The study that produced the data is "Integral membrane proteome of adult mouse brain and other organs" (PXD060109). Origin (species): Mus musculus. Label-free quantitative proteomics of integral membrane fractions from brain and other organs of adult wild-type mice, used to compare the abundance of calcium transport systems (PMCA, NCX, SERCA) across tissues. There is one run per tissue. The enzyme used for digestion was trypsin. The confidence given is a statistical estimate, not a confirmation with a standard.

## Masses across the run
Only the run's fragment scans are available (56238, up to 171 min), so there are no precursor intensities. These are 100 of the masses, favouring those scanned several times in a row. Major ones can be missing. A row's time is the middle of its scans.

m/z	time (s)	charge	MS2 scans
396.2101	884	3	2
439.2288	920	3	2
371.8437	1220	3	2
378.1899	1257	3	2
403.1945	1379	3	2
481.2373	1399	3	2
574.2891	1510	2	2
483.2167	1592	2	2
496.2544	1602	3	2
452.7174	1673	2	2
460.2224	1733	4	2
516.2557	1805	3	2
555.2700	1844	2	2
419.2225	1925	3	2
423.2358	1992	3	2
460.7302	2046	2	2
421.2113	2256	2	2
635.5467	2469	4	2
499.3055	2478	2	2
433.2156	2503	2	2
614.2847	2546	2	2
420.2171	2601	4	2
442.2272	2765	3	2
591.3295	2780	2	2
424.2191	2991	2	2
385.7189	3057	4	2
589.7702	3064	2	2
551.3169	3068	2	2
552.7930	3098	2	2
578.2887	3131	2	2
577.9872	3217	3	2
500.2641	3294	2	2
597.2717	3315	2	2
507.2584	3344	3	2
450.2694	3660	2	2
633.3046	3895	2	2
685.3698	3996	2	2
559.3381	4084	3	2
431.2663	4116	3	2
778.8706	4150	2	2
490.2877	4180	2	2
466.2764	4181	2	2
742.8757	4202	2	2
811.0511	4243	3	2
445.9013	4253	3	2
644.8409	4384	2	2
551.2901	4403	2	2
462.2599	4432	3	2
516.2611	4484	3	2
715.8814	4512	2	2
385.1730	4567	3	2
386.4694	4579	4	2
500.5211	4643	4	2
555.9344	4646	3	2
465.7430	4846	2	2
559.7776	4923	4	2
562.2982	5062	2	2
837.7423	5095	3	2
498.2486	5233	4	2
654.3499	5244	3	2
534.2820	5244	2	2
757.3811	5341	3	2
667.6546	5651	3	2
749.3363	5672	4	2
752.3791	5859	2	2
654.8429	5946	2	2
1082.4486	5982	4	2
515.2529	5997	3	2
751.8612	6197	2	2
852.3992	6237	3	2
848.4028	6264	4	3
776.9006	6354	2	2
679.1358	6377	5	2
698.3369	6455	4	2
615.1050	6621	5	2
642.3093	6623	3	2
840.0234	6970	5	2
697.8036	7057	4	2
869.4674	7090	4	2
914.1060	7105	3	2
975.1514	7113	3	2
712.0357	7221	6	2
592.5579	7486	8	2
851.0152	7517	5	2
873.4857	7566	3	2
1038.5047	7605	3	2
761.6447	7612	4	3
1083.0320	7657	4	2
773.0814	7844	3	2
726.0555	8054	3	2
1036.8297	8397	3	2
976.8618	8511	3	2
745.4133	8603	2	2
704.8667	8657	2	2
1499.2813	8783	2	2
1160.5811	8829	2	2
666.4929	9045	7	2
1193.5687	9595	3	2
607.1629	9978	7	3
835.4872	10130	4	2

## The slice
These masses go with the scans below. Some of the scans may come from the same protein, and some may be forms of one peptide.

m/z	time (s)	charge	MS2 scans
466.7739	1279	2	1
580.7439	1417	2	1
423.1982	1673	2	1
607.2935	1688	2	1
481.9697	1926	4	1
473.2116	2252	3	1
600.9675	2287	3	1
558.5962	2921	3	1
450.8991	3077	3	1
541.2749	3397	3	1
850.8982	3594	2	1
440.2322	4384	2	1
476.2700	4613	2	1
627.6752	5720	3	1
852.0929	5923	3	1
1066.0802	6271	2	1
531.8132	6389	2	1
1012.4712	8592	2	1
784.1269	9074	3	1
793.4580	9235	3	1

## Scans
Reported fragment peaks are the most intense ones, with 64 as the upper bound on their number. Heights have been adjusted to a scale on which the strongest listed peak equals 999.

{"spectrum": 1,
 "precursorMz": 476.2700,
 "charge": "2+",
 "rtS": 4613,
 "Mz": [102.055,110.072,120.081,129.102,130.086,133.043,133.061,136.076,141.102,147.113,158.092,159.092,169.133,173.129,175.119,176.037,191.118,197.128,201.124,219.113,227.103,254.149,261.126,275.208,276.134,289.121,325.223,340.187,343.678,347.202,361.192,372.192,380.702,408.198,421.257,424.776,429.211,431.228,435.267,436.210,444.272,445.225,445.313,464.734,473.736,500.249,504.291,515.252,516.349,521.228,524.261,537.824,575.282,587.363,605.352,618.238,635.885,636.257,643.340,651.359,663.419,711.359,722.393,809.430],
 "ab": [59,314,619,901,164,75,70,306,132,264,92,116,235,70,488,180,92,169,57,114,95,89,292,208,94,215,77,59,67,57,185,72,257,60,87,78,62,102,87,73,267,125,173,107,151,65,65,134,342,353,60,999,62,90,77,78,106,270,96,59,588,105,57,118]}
Leading candidate: [Formyl]-M[Oxidation]IFAGIKK - 90%
Source protein: Cytochrome c, somatic (Cycs, P62897) (or a close relative)
Assignments:
120.08	immonium F
129.10	y1-H2O
130.09	y1-NH3
147.11	y1
176.04	b1
261.13	a2
275.21	y2
276.13	int FAG
289.12	b2
372.19	b3-CH4SO
408.20	a3
444.27	precursor-CH4SO++
445.31	y4
500.25	b5-CH4SO
516.35	y5
663.42	y6

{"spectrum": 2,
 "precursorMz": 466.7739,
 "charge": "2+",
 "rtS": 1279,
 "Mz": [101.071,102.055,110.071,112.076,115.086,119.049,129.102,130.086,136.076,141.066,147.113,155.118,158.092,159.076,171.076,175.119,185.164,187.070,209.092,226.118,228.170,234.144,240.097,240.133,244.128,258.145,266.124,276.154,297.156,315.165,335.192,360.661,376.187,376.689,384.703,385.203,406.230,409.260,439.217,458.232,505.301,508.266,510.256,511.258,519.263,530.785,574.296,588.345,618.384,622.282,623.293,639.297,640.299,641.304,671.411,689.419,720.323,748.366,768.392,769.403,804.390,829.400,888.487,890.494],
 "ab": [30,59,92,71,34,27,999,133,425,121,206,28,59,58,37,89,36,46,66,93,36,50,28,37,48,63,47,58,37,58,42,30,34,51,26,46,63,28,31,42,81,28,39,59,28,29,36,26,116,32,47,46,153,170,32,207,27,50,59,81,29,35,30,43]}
Leading candidate: DKAIVATSK - 99%
Source protein: Platelet endothelial cell adhesion molecule (Pecam1, Q08481)
Assignments:
129.10	y1-H2O
130.09	y1-NH3
147.11	y1
226.12	b2-H2O
234.14	y2
244.13	b2
297.16	b3-H2O
315.17	b3
335.19	y3
385.20	b8-NH3++
406.23	y4
409.26	y8++
505.30	y5
618.38	y6
671.41	y7-H2O
689.42	y7
769.40	b8-NH3

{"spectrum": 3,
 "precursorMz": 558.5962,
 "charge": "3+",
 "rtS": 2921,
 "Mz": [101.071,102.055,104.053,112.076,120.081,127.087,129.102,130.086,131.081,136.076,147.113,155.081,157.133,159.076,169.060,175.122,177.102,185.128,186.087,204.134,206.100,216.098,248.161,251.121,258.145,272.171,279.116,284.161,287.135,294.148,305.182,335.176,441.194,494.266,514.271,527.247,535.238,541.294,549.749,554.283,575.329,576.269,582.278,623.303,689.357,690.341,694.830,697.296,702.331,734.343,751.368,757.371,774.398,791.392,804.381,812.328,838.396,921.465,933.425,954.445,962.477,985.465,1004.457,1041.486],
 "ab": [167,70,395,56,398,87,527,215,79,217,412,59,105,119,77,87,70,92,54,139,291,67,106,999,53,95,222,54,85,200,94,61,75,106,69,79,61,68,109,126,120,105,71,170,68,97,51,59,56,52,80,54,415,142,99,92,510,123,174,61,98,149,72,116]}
Leading candidate: TGQAAGFSYTDANKN[Deamidated]K - 85%; or TGQAAGFSYTDAN[Deamidated]KNK - 10%
Source protein: Cytochrome c, somatic (Cycs, P62897)
Assignments for the first candidate:
101.07	immonium Q
120.08	immonium F
129.10	y1-H2O
130.09	y1-NH3
131.08	a2
136.08	immonium Y
147.11	y1
159.08	b2
287.14	b3
690.34	y6
791.39	y7
954.45	y8
1041.49	y9

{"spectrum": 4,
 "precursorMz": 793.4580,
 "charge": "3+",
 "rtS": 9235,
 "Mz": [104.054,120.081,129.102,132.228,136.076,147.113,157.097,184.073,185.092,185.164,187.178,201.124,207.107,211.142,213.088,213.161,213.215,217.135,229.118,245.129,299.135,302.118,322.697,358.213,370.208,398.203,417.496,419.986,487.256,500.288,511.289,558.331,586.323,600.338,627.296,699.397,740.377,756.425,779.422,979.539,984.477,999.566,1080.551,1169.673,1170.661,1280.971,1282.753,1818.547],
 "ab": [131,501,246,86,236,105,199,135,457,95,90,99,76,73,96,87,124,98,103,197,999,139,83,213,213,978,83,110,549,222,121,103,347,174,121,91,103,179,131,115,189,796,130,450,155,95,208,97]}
Leading candidate: [Formyl]-GVNVIPFLEVIGLPDSIVDILK - 40%
Source protein: Protein FAM210A (Fam210a, Q8BGY7), if the peptide is right
Assignments:
120.08	immonium F
129.10	y1-H2O
147.11	y1
157.10	a2
185.09	b2
185.16	int VI-CO
201.12	int SI
211.14	int IP
213.09	int PD
213.16	int VI
217.14	int PF-CO
229.12	int EV
245.13	int PF
299.14	b3
358.21	int IPF
370.21	a4
398.20	b4
487.26	int PFLE
500.29	y9++
511.29	b5
586.32	int PFLEV
627.30	int PDSIVD
979.54	b9-H2O
999.57	y9
1169.67	y11
1282.75	y12

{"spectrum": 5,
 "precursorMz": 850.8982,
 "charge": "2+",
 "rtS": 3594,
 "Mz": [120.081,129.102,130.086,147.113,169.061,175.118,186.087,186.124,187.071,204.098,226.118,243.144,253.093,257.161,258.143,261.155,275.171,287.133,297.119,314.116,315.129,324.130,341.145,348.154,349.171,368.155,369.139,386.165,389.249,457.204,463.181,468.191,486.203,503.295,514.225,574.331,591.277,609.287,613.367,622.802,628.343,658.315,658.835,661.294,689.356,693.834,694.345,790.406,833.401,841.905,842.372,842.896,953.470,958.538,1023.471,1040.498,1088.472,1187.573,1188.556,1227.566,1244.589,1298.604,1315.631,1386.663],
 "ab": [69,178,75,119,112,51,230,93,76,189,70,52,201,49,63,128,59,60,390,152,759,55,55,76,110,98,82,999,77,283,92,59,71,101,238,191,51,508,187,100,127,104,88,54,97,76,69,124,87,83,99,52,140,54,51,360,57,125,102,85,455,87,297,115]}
Leading candidate: [Formyl]-TGQAAGFSYTDANKNK - 80%; or T[Formyl]GQAAGFSYTDANKNK - 5%
Source protein: Cytochrome c, somatic (Cycs, P62897)
Assignments for the first candidate:
120.08	immonium F
129.10	y1-H2O
130.09	y1-NH3
147.11	y1
169.06	b2-H2O
186.09	int GQ
187.07	b2
243.14	y2-H2O
261.16	y2
287.13	a3
297.12	b3-H2O
315.13	b3
368.16	b4-H2O
369.14	b4-NH3
386.17	b4
389.25	y3
457.20	b5
503.30	y4
514.23	b6
574.33	y5
622.80	y11++
658.32	y12++
661.29	b7
689.36	y6
693.83	y13++
790.41	y7
953.47	y8
1023.47	y9-NH3
1040.50	y9
1187.57	y10
1227.57	y11-NH3
1244.59	y11
1298.60	y12-NH3
1315.63	y12
1386.66	y13

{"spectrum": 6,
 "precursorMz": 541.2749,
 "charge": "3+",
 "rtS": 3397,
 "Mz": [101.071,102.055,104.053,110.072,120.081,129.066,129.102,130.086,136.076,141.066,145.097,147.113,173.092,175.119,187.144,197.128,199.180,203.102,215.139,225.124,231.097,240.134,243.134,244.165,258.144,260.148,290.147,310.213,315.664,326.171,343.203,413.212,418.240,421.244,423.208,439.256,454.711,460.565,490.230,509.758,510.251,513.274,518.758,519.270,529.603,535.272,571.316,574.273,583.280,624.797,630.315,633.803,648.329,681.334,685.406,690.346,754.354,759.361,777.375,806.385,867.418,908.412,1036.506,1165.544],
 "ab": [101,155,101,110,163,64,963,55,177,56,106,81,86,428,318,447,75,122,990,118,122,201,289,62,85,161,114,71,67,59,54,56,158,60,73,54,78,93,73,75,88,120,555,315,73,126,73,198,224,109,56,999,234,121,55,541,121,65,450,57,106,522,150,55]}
Leading candidate: ELITEKMEETKDR - 99%
Source protein: Protein FAM210A (Fam210a, Q8BGY7)
Assignments:
102.06	a1
104.05	immonium M
175.12	y1
203.10	int TE-CO
215.14	a2
225.12	b2-H2O
231.10	int TE
240.13	int EK-H2O
243.13	b2
258.14	int EK
260.15	y4++
290.15	y2
315.66	y5-H2O++
418.24	y3
439.26	b4-H2O
454.71	y7++
460.57	y11+++
490.23	int TEKM
509.76	y8-H2O++
518.76	y8++
535.27	precursor-H2O+++
574.27	y9-H2O++
583.28	y9++
624.80	y10-H2O++
630.32	y5-H2O
633.80	y10++
648.33	y5
681.33	y11-H2O++
690.35	y11++
759.36	y6-H2O
777.38	y6
908.41	y7
1036.51	y8
1165.54	y9

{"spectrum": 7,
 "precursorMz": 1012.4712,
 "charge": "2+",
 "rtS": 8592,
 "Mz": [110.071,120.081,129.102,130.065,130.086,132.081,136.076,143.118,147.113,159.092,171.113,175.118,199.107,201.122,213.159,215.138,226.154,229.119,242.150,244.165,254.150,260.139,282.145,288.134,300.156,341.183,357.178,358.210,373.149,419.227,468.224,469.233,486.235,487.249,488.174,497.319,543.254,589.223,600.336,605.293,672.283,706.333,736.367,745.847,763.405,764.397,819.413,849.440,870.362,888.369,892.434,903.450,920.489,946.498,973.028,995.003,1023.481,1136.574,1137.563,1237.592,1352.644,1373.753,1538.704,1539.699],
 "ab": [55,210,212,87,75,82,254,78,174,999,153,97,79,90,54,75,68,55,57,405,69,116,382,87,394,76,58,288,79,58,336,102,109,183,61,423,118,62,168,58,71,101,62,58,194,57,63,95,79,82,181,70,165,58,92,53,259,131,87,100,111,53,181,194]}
Leading candidate: [Formyl]-GITWGEDTLMEYLENPK - 80%; or GIT[Formyl]WGEDTLMEYLENPK - 5%
Source protein: Cytochrome c, somatic (Cycs, P62897)
Assignments for the first candidate:
129.10	y1-H2O
130.09	y1-NH3
136.08	immonium Y
147.11	y1
159.09	immonium W
171.11	a2
199.11	b2
215.14	int IT
226.15	y2-H2O
244.17	y2
260.14	int TW-CO
282.15	b3-H2O
288.13	int TW
300.16	b3
341.18	y3-NH3
357.18	int LEN
358.21	y3
373.15	int WGE
468.22	b4-H2O
469.23	y4-H2O
486.24	b4
487.25	y4
488.17	int WGED
543.25	b5
600.34	y5
763.41	y6
870.36	b8-H2O
888.37	b8
892.43	y7
1023.48	y8
1136.57	y9
1237.59	y10
1352.64	y11
1538.70	y13
1539.70	y13 13C

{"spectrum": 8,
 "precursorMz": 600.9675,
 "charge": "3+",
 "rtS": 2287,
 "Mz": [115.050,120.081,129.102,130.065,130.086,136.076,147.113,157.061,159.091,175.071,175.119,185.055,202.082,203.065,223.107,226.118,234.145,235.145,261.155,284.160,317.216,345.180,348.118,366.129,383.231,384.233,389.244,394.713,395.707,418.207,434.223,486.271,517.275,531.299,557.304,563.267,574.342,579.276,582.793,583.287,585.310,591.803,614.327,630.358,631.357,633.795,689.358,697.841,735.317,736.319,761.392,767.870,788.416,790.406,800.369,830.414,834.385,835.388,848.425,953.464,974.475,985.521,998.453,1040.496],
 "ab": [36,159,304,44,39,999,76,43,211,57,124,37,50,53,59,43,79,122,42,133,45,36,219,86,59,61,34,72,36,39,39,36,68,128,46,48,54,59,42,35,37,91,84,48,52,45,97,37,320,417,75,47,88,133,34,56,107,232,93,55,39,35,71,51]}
Leading candidate: KTGQAAGFSYTDANKNK - 99%
Source protein: Cytochrome c, somatic (Cycs, P62897)
Assignments:
120.08	immonium F
129.10	y1-H2O
130.09	y1-NH3
136.08	immonium Y
147.11	y1
261.16	y2
345.18	y6++
389.24	y3
395.71	y7++
486.27	b5
557.30	b6
614.33	b7
689.36	y6
761.39	b8
790.41	y7
830.41	b9-H2O
848.43	b9
953.46	y8
1040.50	y9

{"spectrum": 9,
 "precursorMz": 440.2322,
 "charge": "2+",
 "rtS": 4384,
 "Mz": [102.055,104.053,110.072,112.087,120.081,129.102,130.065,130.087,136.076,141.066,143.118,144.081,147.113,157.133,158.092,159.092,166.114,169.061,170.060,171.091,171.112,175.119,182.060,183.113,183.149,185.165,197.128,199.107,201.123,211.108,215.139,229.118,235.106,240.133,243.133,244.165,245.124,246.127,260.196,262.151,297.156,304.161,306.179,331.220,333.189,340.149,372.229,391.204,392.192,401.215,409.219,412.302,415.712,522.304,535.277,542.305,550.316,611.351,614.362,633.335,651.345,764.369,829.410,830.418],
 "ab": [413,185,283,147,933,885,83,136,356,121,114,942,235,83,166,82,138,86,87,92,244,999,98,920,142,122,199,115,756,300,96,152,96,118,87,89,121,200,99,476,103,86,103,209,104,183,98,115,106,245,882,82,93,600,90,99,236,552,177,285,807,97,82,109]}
Leading candidate: EVELFSR - 98%
Source protein: [Pyruvate dehydrogenase (acetyl-transferring)] kinase isozyme 4, mitochondrial (Pdk4, O70571)
Assignments:
102.06	a1
112.09	immonium R-NH3
120.08	immonium F
158.09	y1-NH3
175.12	y1
201.12	a2
211.11	b2-H2O
215.14	int EL-CO
229.12	b2
235.11	int FS
243.13	int EL
245.12	y2-NH3
262.15	y2
340.15	b3-H2O
391.20	y3-H2O
392.19	y3-NH3
409.22	y3
522.30	y4
633.34	y5-H2O
651.35	y5

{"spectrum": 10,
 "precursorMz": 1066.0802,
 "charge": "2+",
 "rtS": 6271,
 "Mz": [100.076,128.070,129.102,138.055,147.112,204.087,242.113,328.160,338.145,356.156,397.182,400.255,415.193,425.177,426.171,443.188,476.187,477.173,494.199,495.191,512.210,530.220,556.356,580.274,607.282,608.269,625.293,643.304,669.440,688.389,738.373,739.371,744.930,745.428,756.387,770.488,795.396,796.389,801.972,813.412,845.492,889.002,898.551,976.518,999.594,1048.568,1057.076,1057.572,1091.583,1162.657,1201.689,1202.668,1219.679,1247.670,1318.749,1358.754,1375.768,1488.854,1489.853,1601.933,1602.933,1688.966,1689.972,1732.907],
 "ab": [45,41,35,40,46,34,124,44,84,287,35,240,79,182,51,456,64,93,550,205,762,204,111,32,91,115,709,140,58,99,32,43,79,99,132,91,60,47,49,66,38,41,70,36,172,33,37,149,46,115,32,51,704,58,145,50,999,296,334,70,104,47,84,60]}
Leading candidate: [Formyl]-VNNSSLIGVGYTQTLRPGVK - 90%
Source protein: Non-selective voltage-gated ion channel VDAC2 (Vdac2, Q60930)
Assignments:
100.08	a1
128.07	b1
129.10	y1-H2O
147.11	y1
242.11	b2
328.16	a3
338.15	b3-H2O
356.16	b3
400.26	y4
415.19	a4
425.18	b4-H2O
443.19	b4
512.21	b5-H2O
530.22	b5
556.36	y5
625.29	b6-H2O
643.30	b6
669.44	y6
688.39	y13++
738.37	b7-H2O
744.93	y14++
745.43	y14++ 13C
756.39	b7
770.49	y7
795.40	b8-H2O
796.39	b8-NH3
813.41	b8
898.55	y8
999.59	y9
1057.08	precursor-H2O++
1057.57	precursor-NH3++
1162.66	y10
1219.68	y11
1318.75	y12
1375.77	y13
1488.85	y14
1489.85	y14 13C
1601.93	y15
1602.93	y15 13C
1688.97	y16
1689.97	y16 13C

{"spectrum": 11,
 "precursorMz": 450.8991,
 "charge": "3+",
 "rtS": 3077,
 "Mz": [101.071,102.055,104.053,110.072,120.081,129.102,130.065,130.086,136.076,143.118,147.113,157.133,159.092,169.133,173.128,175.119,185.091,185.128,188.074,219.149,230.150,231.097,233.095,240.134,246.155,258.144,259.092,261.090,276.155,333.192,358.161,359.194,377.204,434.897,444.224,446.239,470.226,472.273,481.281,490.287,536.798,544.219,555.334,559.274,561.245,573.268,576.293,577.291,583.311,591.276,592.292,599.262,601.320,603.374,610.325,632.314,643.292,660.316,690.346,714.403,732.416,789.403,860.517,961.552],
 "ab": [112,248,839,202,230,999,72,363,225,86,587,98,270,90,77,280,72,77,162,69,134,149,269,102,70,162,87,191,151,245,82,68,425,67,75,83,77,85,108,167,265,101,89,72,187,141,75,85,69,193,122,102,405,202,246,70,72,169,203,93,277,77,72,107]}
Leading candidate: MEETKELITEK - 99%
Source protein: Protein FAM210A (Fam210a, Q8BGY7)
Assignments:
102.06	immonium E
104.05	immonium M
129.10	y1-H2O
130.09	y1-NH3
147.11	y1
230.15	int TK
231.10	int ET
233.10	a2
258.14	y2-H2O
259.09	int EE
261.09	b2
276.16	y2
359.19	y3-H2O
377.20	y3
472.27	y4-H2O
481.28	y8++
490.29	y4
536.80	y9-H2O++
601.32	y10-H2O++
603.37	y5
610.33	y10++
714.40	y6-H2O
732.42	y6
860.52	y7
961.55	y8

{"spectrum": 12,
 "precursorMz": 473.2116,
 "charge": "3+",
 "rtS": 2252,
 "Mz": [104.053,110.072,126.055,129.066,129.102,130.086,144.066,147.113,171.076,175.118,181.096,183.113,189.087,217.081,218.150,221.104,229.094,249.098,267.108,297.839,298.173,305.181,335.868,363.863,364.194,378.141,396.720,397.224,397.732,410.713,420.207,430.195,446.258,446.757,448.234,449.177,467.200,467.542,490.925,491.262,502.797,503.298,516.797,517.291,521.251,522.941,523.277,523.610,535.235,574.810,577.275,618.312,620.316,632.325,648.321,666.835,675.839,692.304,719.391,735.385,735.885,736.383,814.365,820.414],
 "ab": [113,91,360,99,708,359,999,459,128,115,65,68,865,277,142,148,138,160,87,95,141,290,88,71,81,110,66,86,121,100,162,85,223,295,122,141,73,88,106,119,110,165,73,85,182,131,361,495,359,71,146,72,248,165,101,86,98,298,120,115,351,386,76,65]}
Leading candidate: EHEAMKDELC[Carbamidomethyl]R - 90%
Source protein: Microfibrillar-associated protein 5 (Mfap5, Q9QZJ6)
Assignments:
104.05	immonium M
110.07	immonium H
175.12	y1
249.10	b2-H2O
267.11	b2
378.14	b3-H2O
430.20	y10+++
448.23	y3
449.18	b4-H2O
467.54	precursor-NH3+++
577.28	y4
692.30	y5

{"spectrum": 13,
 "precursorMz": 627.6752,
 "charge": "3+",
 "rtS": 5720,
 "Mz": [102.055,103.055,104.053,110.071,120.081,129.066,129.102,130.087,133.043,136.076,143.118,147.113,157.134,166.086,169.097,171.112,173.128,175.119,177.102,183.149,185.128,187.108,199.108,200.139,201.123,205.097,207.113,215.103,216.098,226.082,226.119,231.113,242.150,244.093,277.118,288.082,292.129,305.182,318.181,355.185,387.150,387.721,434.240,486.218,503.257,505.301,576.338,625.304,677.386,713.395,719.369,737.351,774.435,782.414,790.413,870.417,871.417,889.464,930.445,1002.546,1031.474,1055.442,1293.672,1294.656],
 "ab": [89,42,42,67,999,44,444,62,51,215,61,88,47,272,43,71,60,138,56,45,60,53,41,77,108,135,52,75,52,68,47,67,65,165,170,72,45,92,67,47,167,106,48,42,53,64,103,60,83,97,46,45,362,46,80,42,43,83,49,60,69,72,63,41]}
Leading candidate: FGIAAKYQLDPTASISAK - 99%
Source protein: Non-selective voltage-gated ion channel VDAC2 (Vdac2, Q60930)
Assignments:
120.08	immonium F
129.10	y1-H2O
130.09	y1-NH3
136.08	immonium Y
143.12	int GI-CO
147.11	y1
157.13	int IA-CO
171.11	int GI
177.10	a2
185.13	int IA
199.11	int PT
200.14	y2-H2O
201.12	y2-NH3
205.10	b2
242.15	int QL
292.13	int YQ
305.18	y3
318.18	b3
387.72	y8++
434.24	int AAKY
505.30	y5
576.34	y6
677.39	y7
774.44	y8
889.46	y9
1002.55	y10
1293.67	y12

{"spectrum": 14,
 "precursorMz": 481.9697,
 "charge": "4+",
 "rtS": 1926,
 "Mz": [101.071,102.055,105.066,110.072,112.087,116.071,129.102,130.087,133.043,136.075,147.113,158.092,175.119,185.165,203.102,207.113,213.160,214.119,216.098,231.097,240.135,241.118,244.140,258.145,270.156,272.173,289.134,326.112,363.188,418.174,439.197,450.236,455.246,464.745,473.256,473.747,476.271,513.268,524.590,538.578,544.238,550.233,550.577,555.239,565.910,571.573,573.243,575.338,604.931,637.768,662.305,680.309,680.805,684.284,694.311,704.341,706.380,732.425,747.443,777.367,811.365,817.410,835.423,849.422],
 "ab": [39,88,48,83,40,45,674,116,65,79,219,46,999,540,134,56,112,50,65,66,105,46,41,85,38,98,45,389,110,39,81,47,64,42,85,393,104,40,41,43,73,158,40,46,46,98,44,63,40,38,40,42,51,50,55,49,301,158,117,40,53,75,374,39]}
Leading candidate: LVC[Carbamidomethyl]KEHEAM[Oxidation]KDELC[Trioxidation]R - 35%
Source protein: Microfibrillar-associated protein 5 (Mfap5, Q9QZJ6), if the peptide is right
Assignments:
102.06	immonium E
110.07	immonium H
112.09	immonium R-NH3
133.04	immonium C(cam)
158.09	y1-NH3
175.12	y1
185.17	a2
213.16	b2
326.11	y2
418.17	int C[Carbamidomethyl]KE
439.20	y3
550.23	y4-H2O
571.57	y13+++
811.37	y6

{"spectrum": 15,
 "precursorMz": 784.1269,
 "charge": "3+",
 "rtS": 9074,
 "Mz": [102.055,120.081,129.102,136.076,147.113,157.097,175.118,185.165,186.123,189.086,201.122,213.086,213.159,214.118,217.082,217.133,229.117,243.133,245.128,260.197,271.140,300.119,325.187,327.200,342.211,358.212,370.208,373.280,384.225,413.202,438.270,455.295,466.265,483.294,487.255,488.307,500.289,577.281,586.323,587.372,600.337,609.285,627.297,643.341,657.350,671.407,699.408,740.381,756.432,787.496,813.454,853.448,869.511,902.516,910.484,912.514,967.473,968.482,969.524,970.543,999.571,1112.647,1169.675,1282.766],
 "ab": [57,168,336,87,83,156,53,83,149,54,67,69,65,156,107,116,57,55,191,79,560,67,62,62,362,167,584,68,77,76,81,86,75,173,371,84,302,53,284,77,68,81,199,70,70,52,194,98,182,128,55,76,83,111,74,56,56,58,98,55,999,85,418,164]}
Leading candidate: GVNVIPFLEVIGLPDSIVDILK - 99%
Source protein: Protein FAM210A (Fam210a, Q8BGY7)
Assignments:
102.06	immonium E
120.08	immonium F
129.10	a2
147.11	y1
157.10	b2
185.17	int VI-CO
186.12	int VN-CO
201.12	int SI
213.09	int PD
213.16	int VI
214.12	int VN
217.13	int PF-CO
229.12	int EV
243.13	int LE
245.13	int PF
260.20	y2
271.14	b3
300.12	int PDS
327.20	int NVI
342.21	a4
358.21	int IPF
370.21	b4
373.28	y3
413.20	int LPDS
455.30	a5
466.27	b5-NH3
483.29	b5
487.26	int PFLE
488.31	y4
500.29	y9++
586.32	int PFLEV
587.37	y5
627.30	int PDSIVD
699.41	int PFLEVI
787.50	y7
902.52	y8
999.57	y9
1112.65	y10
1169.68	y11
1282.77	y12

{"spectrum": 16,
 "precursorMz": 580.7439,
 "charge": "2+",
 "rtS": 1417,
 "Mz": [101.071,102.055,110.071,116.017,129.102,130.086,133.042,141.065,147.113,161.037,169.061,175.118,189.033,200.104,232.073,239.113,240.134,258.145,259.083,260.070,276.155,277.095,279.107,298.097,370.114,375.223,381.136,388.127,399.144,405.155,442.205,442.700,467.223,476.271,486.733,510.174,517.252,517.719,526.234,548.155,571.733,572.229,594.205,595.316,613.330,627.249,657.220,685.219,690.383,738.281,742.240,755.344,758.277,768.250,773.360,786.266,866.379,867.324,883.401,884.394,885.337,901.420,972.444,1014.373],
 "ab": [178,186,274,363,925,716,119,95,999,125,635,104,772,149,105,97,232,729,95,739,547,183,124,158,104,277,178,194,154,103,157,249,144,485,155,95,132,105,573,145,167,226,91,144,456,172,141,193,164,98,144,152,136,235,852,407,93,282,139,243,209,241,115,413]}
Leading candidate: [Formyl]-C[Carbamidomethyl]AQC[Carbamidomethyl]HTVEK - 90%
Source protein: Cytochrome c, somatic (Cycs, P62897) (or a close relative)
Assignments:
101.07	immonium Q
102.06	immonium E
110.07	immonium H
129.10	y1-H2O
130.09	y1-NH3
133.04	immonium C(cam)
147.11	y1
161.04	a1
189.03	b1
200.10	int AQ
232.07	a2
239.11	int HT
258.15	y2-H2O
260.07	b2
276.16	y2
298.10	int C[Carbamidomethyl]H
370.11	b3-H2O
375.22	y3
381.14	int C[Carbamidomethyl]HT-H2O
388.13	b3
399.14	int C[Carbamidomethyl]HT
442.21	y7-H2O++
442.70	y7-NH3++
467.22	int HTVE
476.27	y4
486.73	y8++
548.16	b4
571.73	precursor-H2O++
572.23	precursor-NH3++
595.32	y5-H2O
613.33	y5
657.22	a5
685.22	b5
755.34	y6-H2O
768.25	b6-H2O
773.36	y6
786.27	b6
867.32	b7-H2O
883.40	y7-H2O
884.39	y7-NH3
885.34	b7
901.42	y7
972.44	y8
1014.37	b8

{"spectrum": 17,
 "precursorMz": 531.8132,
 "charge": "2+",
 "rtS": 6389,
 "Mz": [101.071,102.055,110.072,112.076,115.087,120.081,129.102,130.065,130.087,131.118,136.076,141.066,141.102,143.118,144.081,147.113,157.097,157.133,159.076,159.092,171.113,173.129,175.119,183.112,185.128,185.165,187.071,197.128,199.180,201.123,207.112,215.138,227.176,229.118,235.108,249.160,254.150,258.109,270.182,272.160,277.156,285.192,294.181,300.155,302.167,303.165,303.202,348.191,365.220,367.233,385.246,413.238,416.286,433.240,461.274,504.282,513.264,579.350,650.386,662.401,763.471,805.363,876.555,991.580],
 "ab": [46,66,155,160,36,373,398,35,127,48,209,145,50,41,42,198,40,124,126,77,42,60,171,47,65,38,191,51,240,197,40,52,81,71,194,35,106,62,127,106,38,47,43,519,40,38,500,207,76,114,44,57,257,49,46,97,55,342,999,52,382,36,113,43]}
Leading candidate: ADLIAYLK[Formyl]K - 90%
Source protein: Cytochrome c, somatic (Cycs, P62897)
Assignments:
129.10	y1-H2O
130.09	y1-NH3
136.08	immonium Y
147.11	y1
157.13	int IA-CO
159.08	a2
185.13	int IA
187.07	b2
199.18	int LI-CO
201.12	int DL-CO
207.11	int AY-CO
227.18	int LI
229.12	int DL
235.11	int AY
249.16	int YL-CO
270.18	int LK[Formyl]
272.16	a3
277.16	int YL
285.19	y2-H2O
300.16	b3
303.20	y2
348.19	int IAY
385.25	a4
413.24	b4
416.29	y3
461.27	int LIAY
504.28	int AYLK[Formyl]
579.35	y4
650.39	y5
763.47	y6
876.56	y7
991.58	y8

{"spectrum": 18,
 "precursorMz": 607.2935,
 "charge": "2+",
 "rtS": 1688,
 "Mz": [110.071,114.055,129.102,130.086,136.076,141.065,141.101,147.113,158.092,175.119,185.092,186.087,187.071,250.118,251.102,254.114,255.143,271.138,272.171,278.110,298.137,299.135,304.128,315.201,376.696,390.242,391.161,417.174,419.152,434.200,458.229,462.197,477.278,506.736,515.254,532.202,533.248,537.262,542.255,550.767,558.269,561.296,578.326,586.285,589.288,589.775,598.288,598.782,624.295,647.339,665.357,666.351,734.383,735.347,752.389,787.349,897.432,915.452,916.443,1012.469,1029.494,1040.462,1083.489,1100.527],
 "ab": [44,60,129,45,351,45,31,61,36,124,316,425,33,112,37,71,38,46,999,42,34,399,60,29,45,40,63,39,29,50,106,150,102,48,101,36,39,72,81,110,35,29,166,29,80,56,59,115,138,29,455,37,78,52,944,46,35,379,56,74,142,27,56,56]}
Leading candidate: [Acetyl]-AANYSSTSSRK - 99%
Source protein: Transmembrane protein 43 (Tmem43, Q9DBS1)
Assignments:
114.06	b1
129.10	y1-H2O
130.09	y1-NH3
136.08	immonium Y
147.11	y1
158.09	int AN-CO
185.09	b2
186.09	int AN
251.10	int YS
271.14	a3
299.14	b3
376.70	y7++
390.24	y3
434.20	a4
458.23	y8++
462.20	b4
477.28	y4
506.74	y9-NH3++
515.25	y9++
532.20	b5-NH3
542.26	y10-NH3++
550.77	y10++
561.30	y5-NH3
578.33	y5
598.29	precursor-H2O++
598.78	precursor-NH3++
665.36	y6
734.38	y7-H2O
752.39	y7
915.45	y8
1012.47	y9-NH3
1029.49	y9
1100.53	y10

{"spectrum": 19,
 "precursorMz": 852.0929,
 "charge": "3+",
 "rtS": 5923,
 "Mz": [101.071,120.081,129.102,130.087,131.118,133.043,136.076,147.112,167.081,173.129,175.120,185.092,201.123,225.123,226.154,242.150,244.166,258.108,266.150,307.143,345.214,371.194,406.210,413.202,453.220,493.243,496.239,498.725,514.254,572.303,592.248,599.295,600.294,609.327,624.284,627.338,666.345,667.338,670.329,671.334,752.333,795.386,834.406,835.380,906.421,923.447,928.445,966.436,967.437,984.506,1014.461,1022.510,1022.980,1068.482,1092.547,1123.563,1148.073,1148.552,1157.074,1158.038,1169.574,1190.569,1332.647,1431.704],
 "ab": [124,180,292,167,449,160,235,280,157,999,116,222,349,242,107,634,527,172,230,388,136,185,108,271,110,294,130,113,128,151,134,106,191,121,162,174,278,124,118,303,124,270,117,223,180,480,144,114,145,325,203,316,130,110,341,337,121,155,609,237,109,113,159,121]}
Leading candidate: LQESEPIRSEYVTVQESFSTPK - 99%
Source protein: Platelet endothelial cell adhesion molecule (Pecam1, Q08481)
Assignments:
101.07	immonium Q
120.08	immonium F
129.10	y1-H2O
130.09	y1-NH3
136.08	immonium Y
147.11	y1
173.13	int VT-CO
201.12	int VT
225.12	b2-NH3
226.15	y2-H2O
242.15	b2
244.17	y2
258.11	int QE
345.21	y3
371.19	b3
453.22	y8-H2O++
666.35	y6
795.39	y7
906.42	y8-NH3
923.45	y8
984.51	y17++
1022.51	y9
1092.55	y19++
1123.56	y10
1148.07	y20-H2O++
1148.55	y20-NH3++
1157.07	y20++
1169.57	b10
1332.65	b11
1431.70	b12

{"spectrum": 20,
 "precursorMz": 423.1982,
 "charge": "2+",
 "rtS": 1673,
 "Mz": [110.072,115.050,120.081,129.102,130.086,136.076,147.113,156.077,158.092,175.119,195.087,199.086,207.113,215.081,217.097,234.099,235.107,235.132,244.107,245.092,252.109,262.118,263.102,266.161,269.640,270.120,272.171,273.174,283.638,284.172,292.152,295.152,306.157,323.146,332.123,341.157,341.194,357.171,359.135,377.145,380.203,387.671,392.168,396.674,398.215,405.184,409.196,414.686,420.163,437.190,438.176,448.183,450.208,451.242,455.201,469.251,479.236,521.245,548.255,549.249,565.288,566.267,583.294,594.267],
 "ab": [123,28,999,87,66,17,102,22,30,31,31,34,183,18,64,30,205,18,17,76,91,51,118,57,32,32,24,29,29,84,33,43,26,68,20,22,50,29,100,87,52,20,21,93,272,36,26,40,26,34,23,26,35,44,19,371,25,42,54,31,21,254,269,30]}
Leading candidate: [Formyl]-SFNAGGHK - 80%; or S[Formyl]FNAGGHK - 10%
Source protein: Non-selective voltage-gated ion channel VDAC2 (Vdac2, Q60930)
Assignments for the first candidate:
110.07	immonium H
115.05	int GG
120.08	immonium F
129.10	y1-H2O
130.09	y1-NH3
147.11	y1
195.09	int GH
235.11	a2
235.13	y5++
245.09	b2-H2O
252.11	int GGH
262.12	int FN
263.10	b2
266.16	y2-H2O
283.64	y6-NH3++
284.17	y2
292.15	y6++
323.15	int AGGH
341.19	y3
357.17	y7-NH3++
359.14	b3-H2O
377.15	b3
380.20	y4-H2O
398.22	y4
414.69	precursor-NH3++
448.18	b4
469.25	y5
566.27	y6-NH3
583.29	y6

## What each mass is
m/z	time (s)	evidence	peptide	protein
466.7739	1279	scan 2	DKAIVATSK	Pecam1
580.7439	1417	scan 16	[Formyl]-C[Carbamidomethyl]AQC[Carbamidomethyl]HTVEK	Cycs (or a close relative)
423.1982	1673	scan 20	[Formyl]-SFNAGGHK (site uncertain)	Vdac2
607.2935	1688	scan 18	[Acetyl]-AANYSSTSSRK	Tmem43
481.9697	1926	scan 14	LVC[Carbamidomethyl]KEHEAM[Oxidation]KDELC[Trioxidation]R (only a guess)	Mfap5, if the peptide is right
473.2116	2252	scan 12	EHEAMKDELC[Carbamidomethyl]R	Mfap5
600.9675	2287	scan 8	KTGQAAGFSYTDANKNK	Cycs
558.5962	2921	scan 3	TGQAAGFSYTDANKN[Deamidated]K (site uncertain)	Cycs
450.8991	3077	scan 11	MEETKELITEK	Fam210a
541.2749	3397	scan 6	ELITEKMEETKDR	Fam210a
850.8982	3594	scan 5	[Formyl]-TGQAAGFSYTDANKNK (site uncertain)	Cycs
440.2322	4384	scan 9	EVELFSR	Pdk4
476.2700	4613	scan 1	[Formyl]-M[Oxidation]IFAGIKK	Cycs (or a close relative)
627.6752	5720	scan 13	FGIAAKYQLDPTASISAK	Vdac2
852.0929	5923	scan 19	LQESEPIRSEYVTVQESFSTPK	Pecam1
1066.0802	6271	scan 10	[Formyl]-VNNSSLIGVGYTQTLRPGVK	Vdac2
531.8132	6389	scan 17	ADLIAYLK[Formyl]K	Cycs
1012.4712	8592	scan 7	[Formyl]-GITWGEDTLMEYLENPK (site uncertain)	Cycs
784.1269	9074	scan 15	GVNVIPFLEVIGLPDSIVDILK	Fam210a
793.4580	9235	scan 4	[Formyl]-GVNVIPFLEVIGLPDSIVDILK (only a guess)	Fam210a, if the peptide is right

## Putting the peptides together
- Scans 1, 3, 5, 7, 8, 16 and 17: 6 peptides of Cytochrome c, somatic (Cycs, P62897). These scans cover residues 15-23, 40-73, 81-88 and 93-101 of its 105 residues. 2 of the peptides could also come from a close relative.
- Scans 2 and 19: 2 peptides of Platelet endothelial cell adhesion molecule (Pecam1, Q08481). These scans cover residues 205-226 and 264-272 of its 727 residues.
- Scans 6, 11 and 15: 3 peptides of Protein FAM210A (Fam210a, Q8BGY7). These scans cover residues 160-181 and 237-254 of its 273 residues. Scan 4 may belong here too.
- Scans 10, 13 and 20: 3 peptides of Non-selective voltage-gated ion channel VDAC2 (Vdac2, Q60930). These scans cover residues 231-268 and 279-286 of its 295 residues.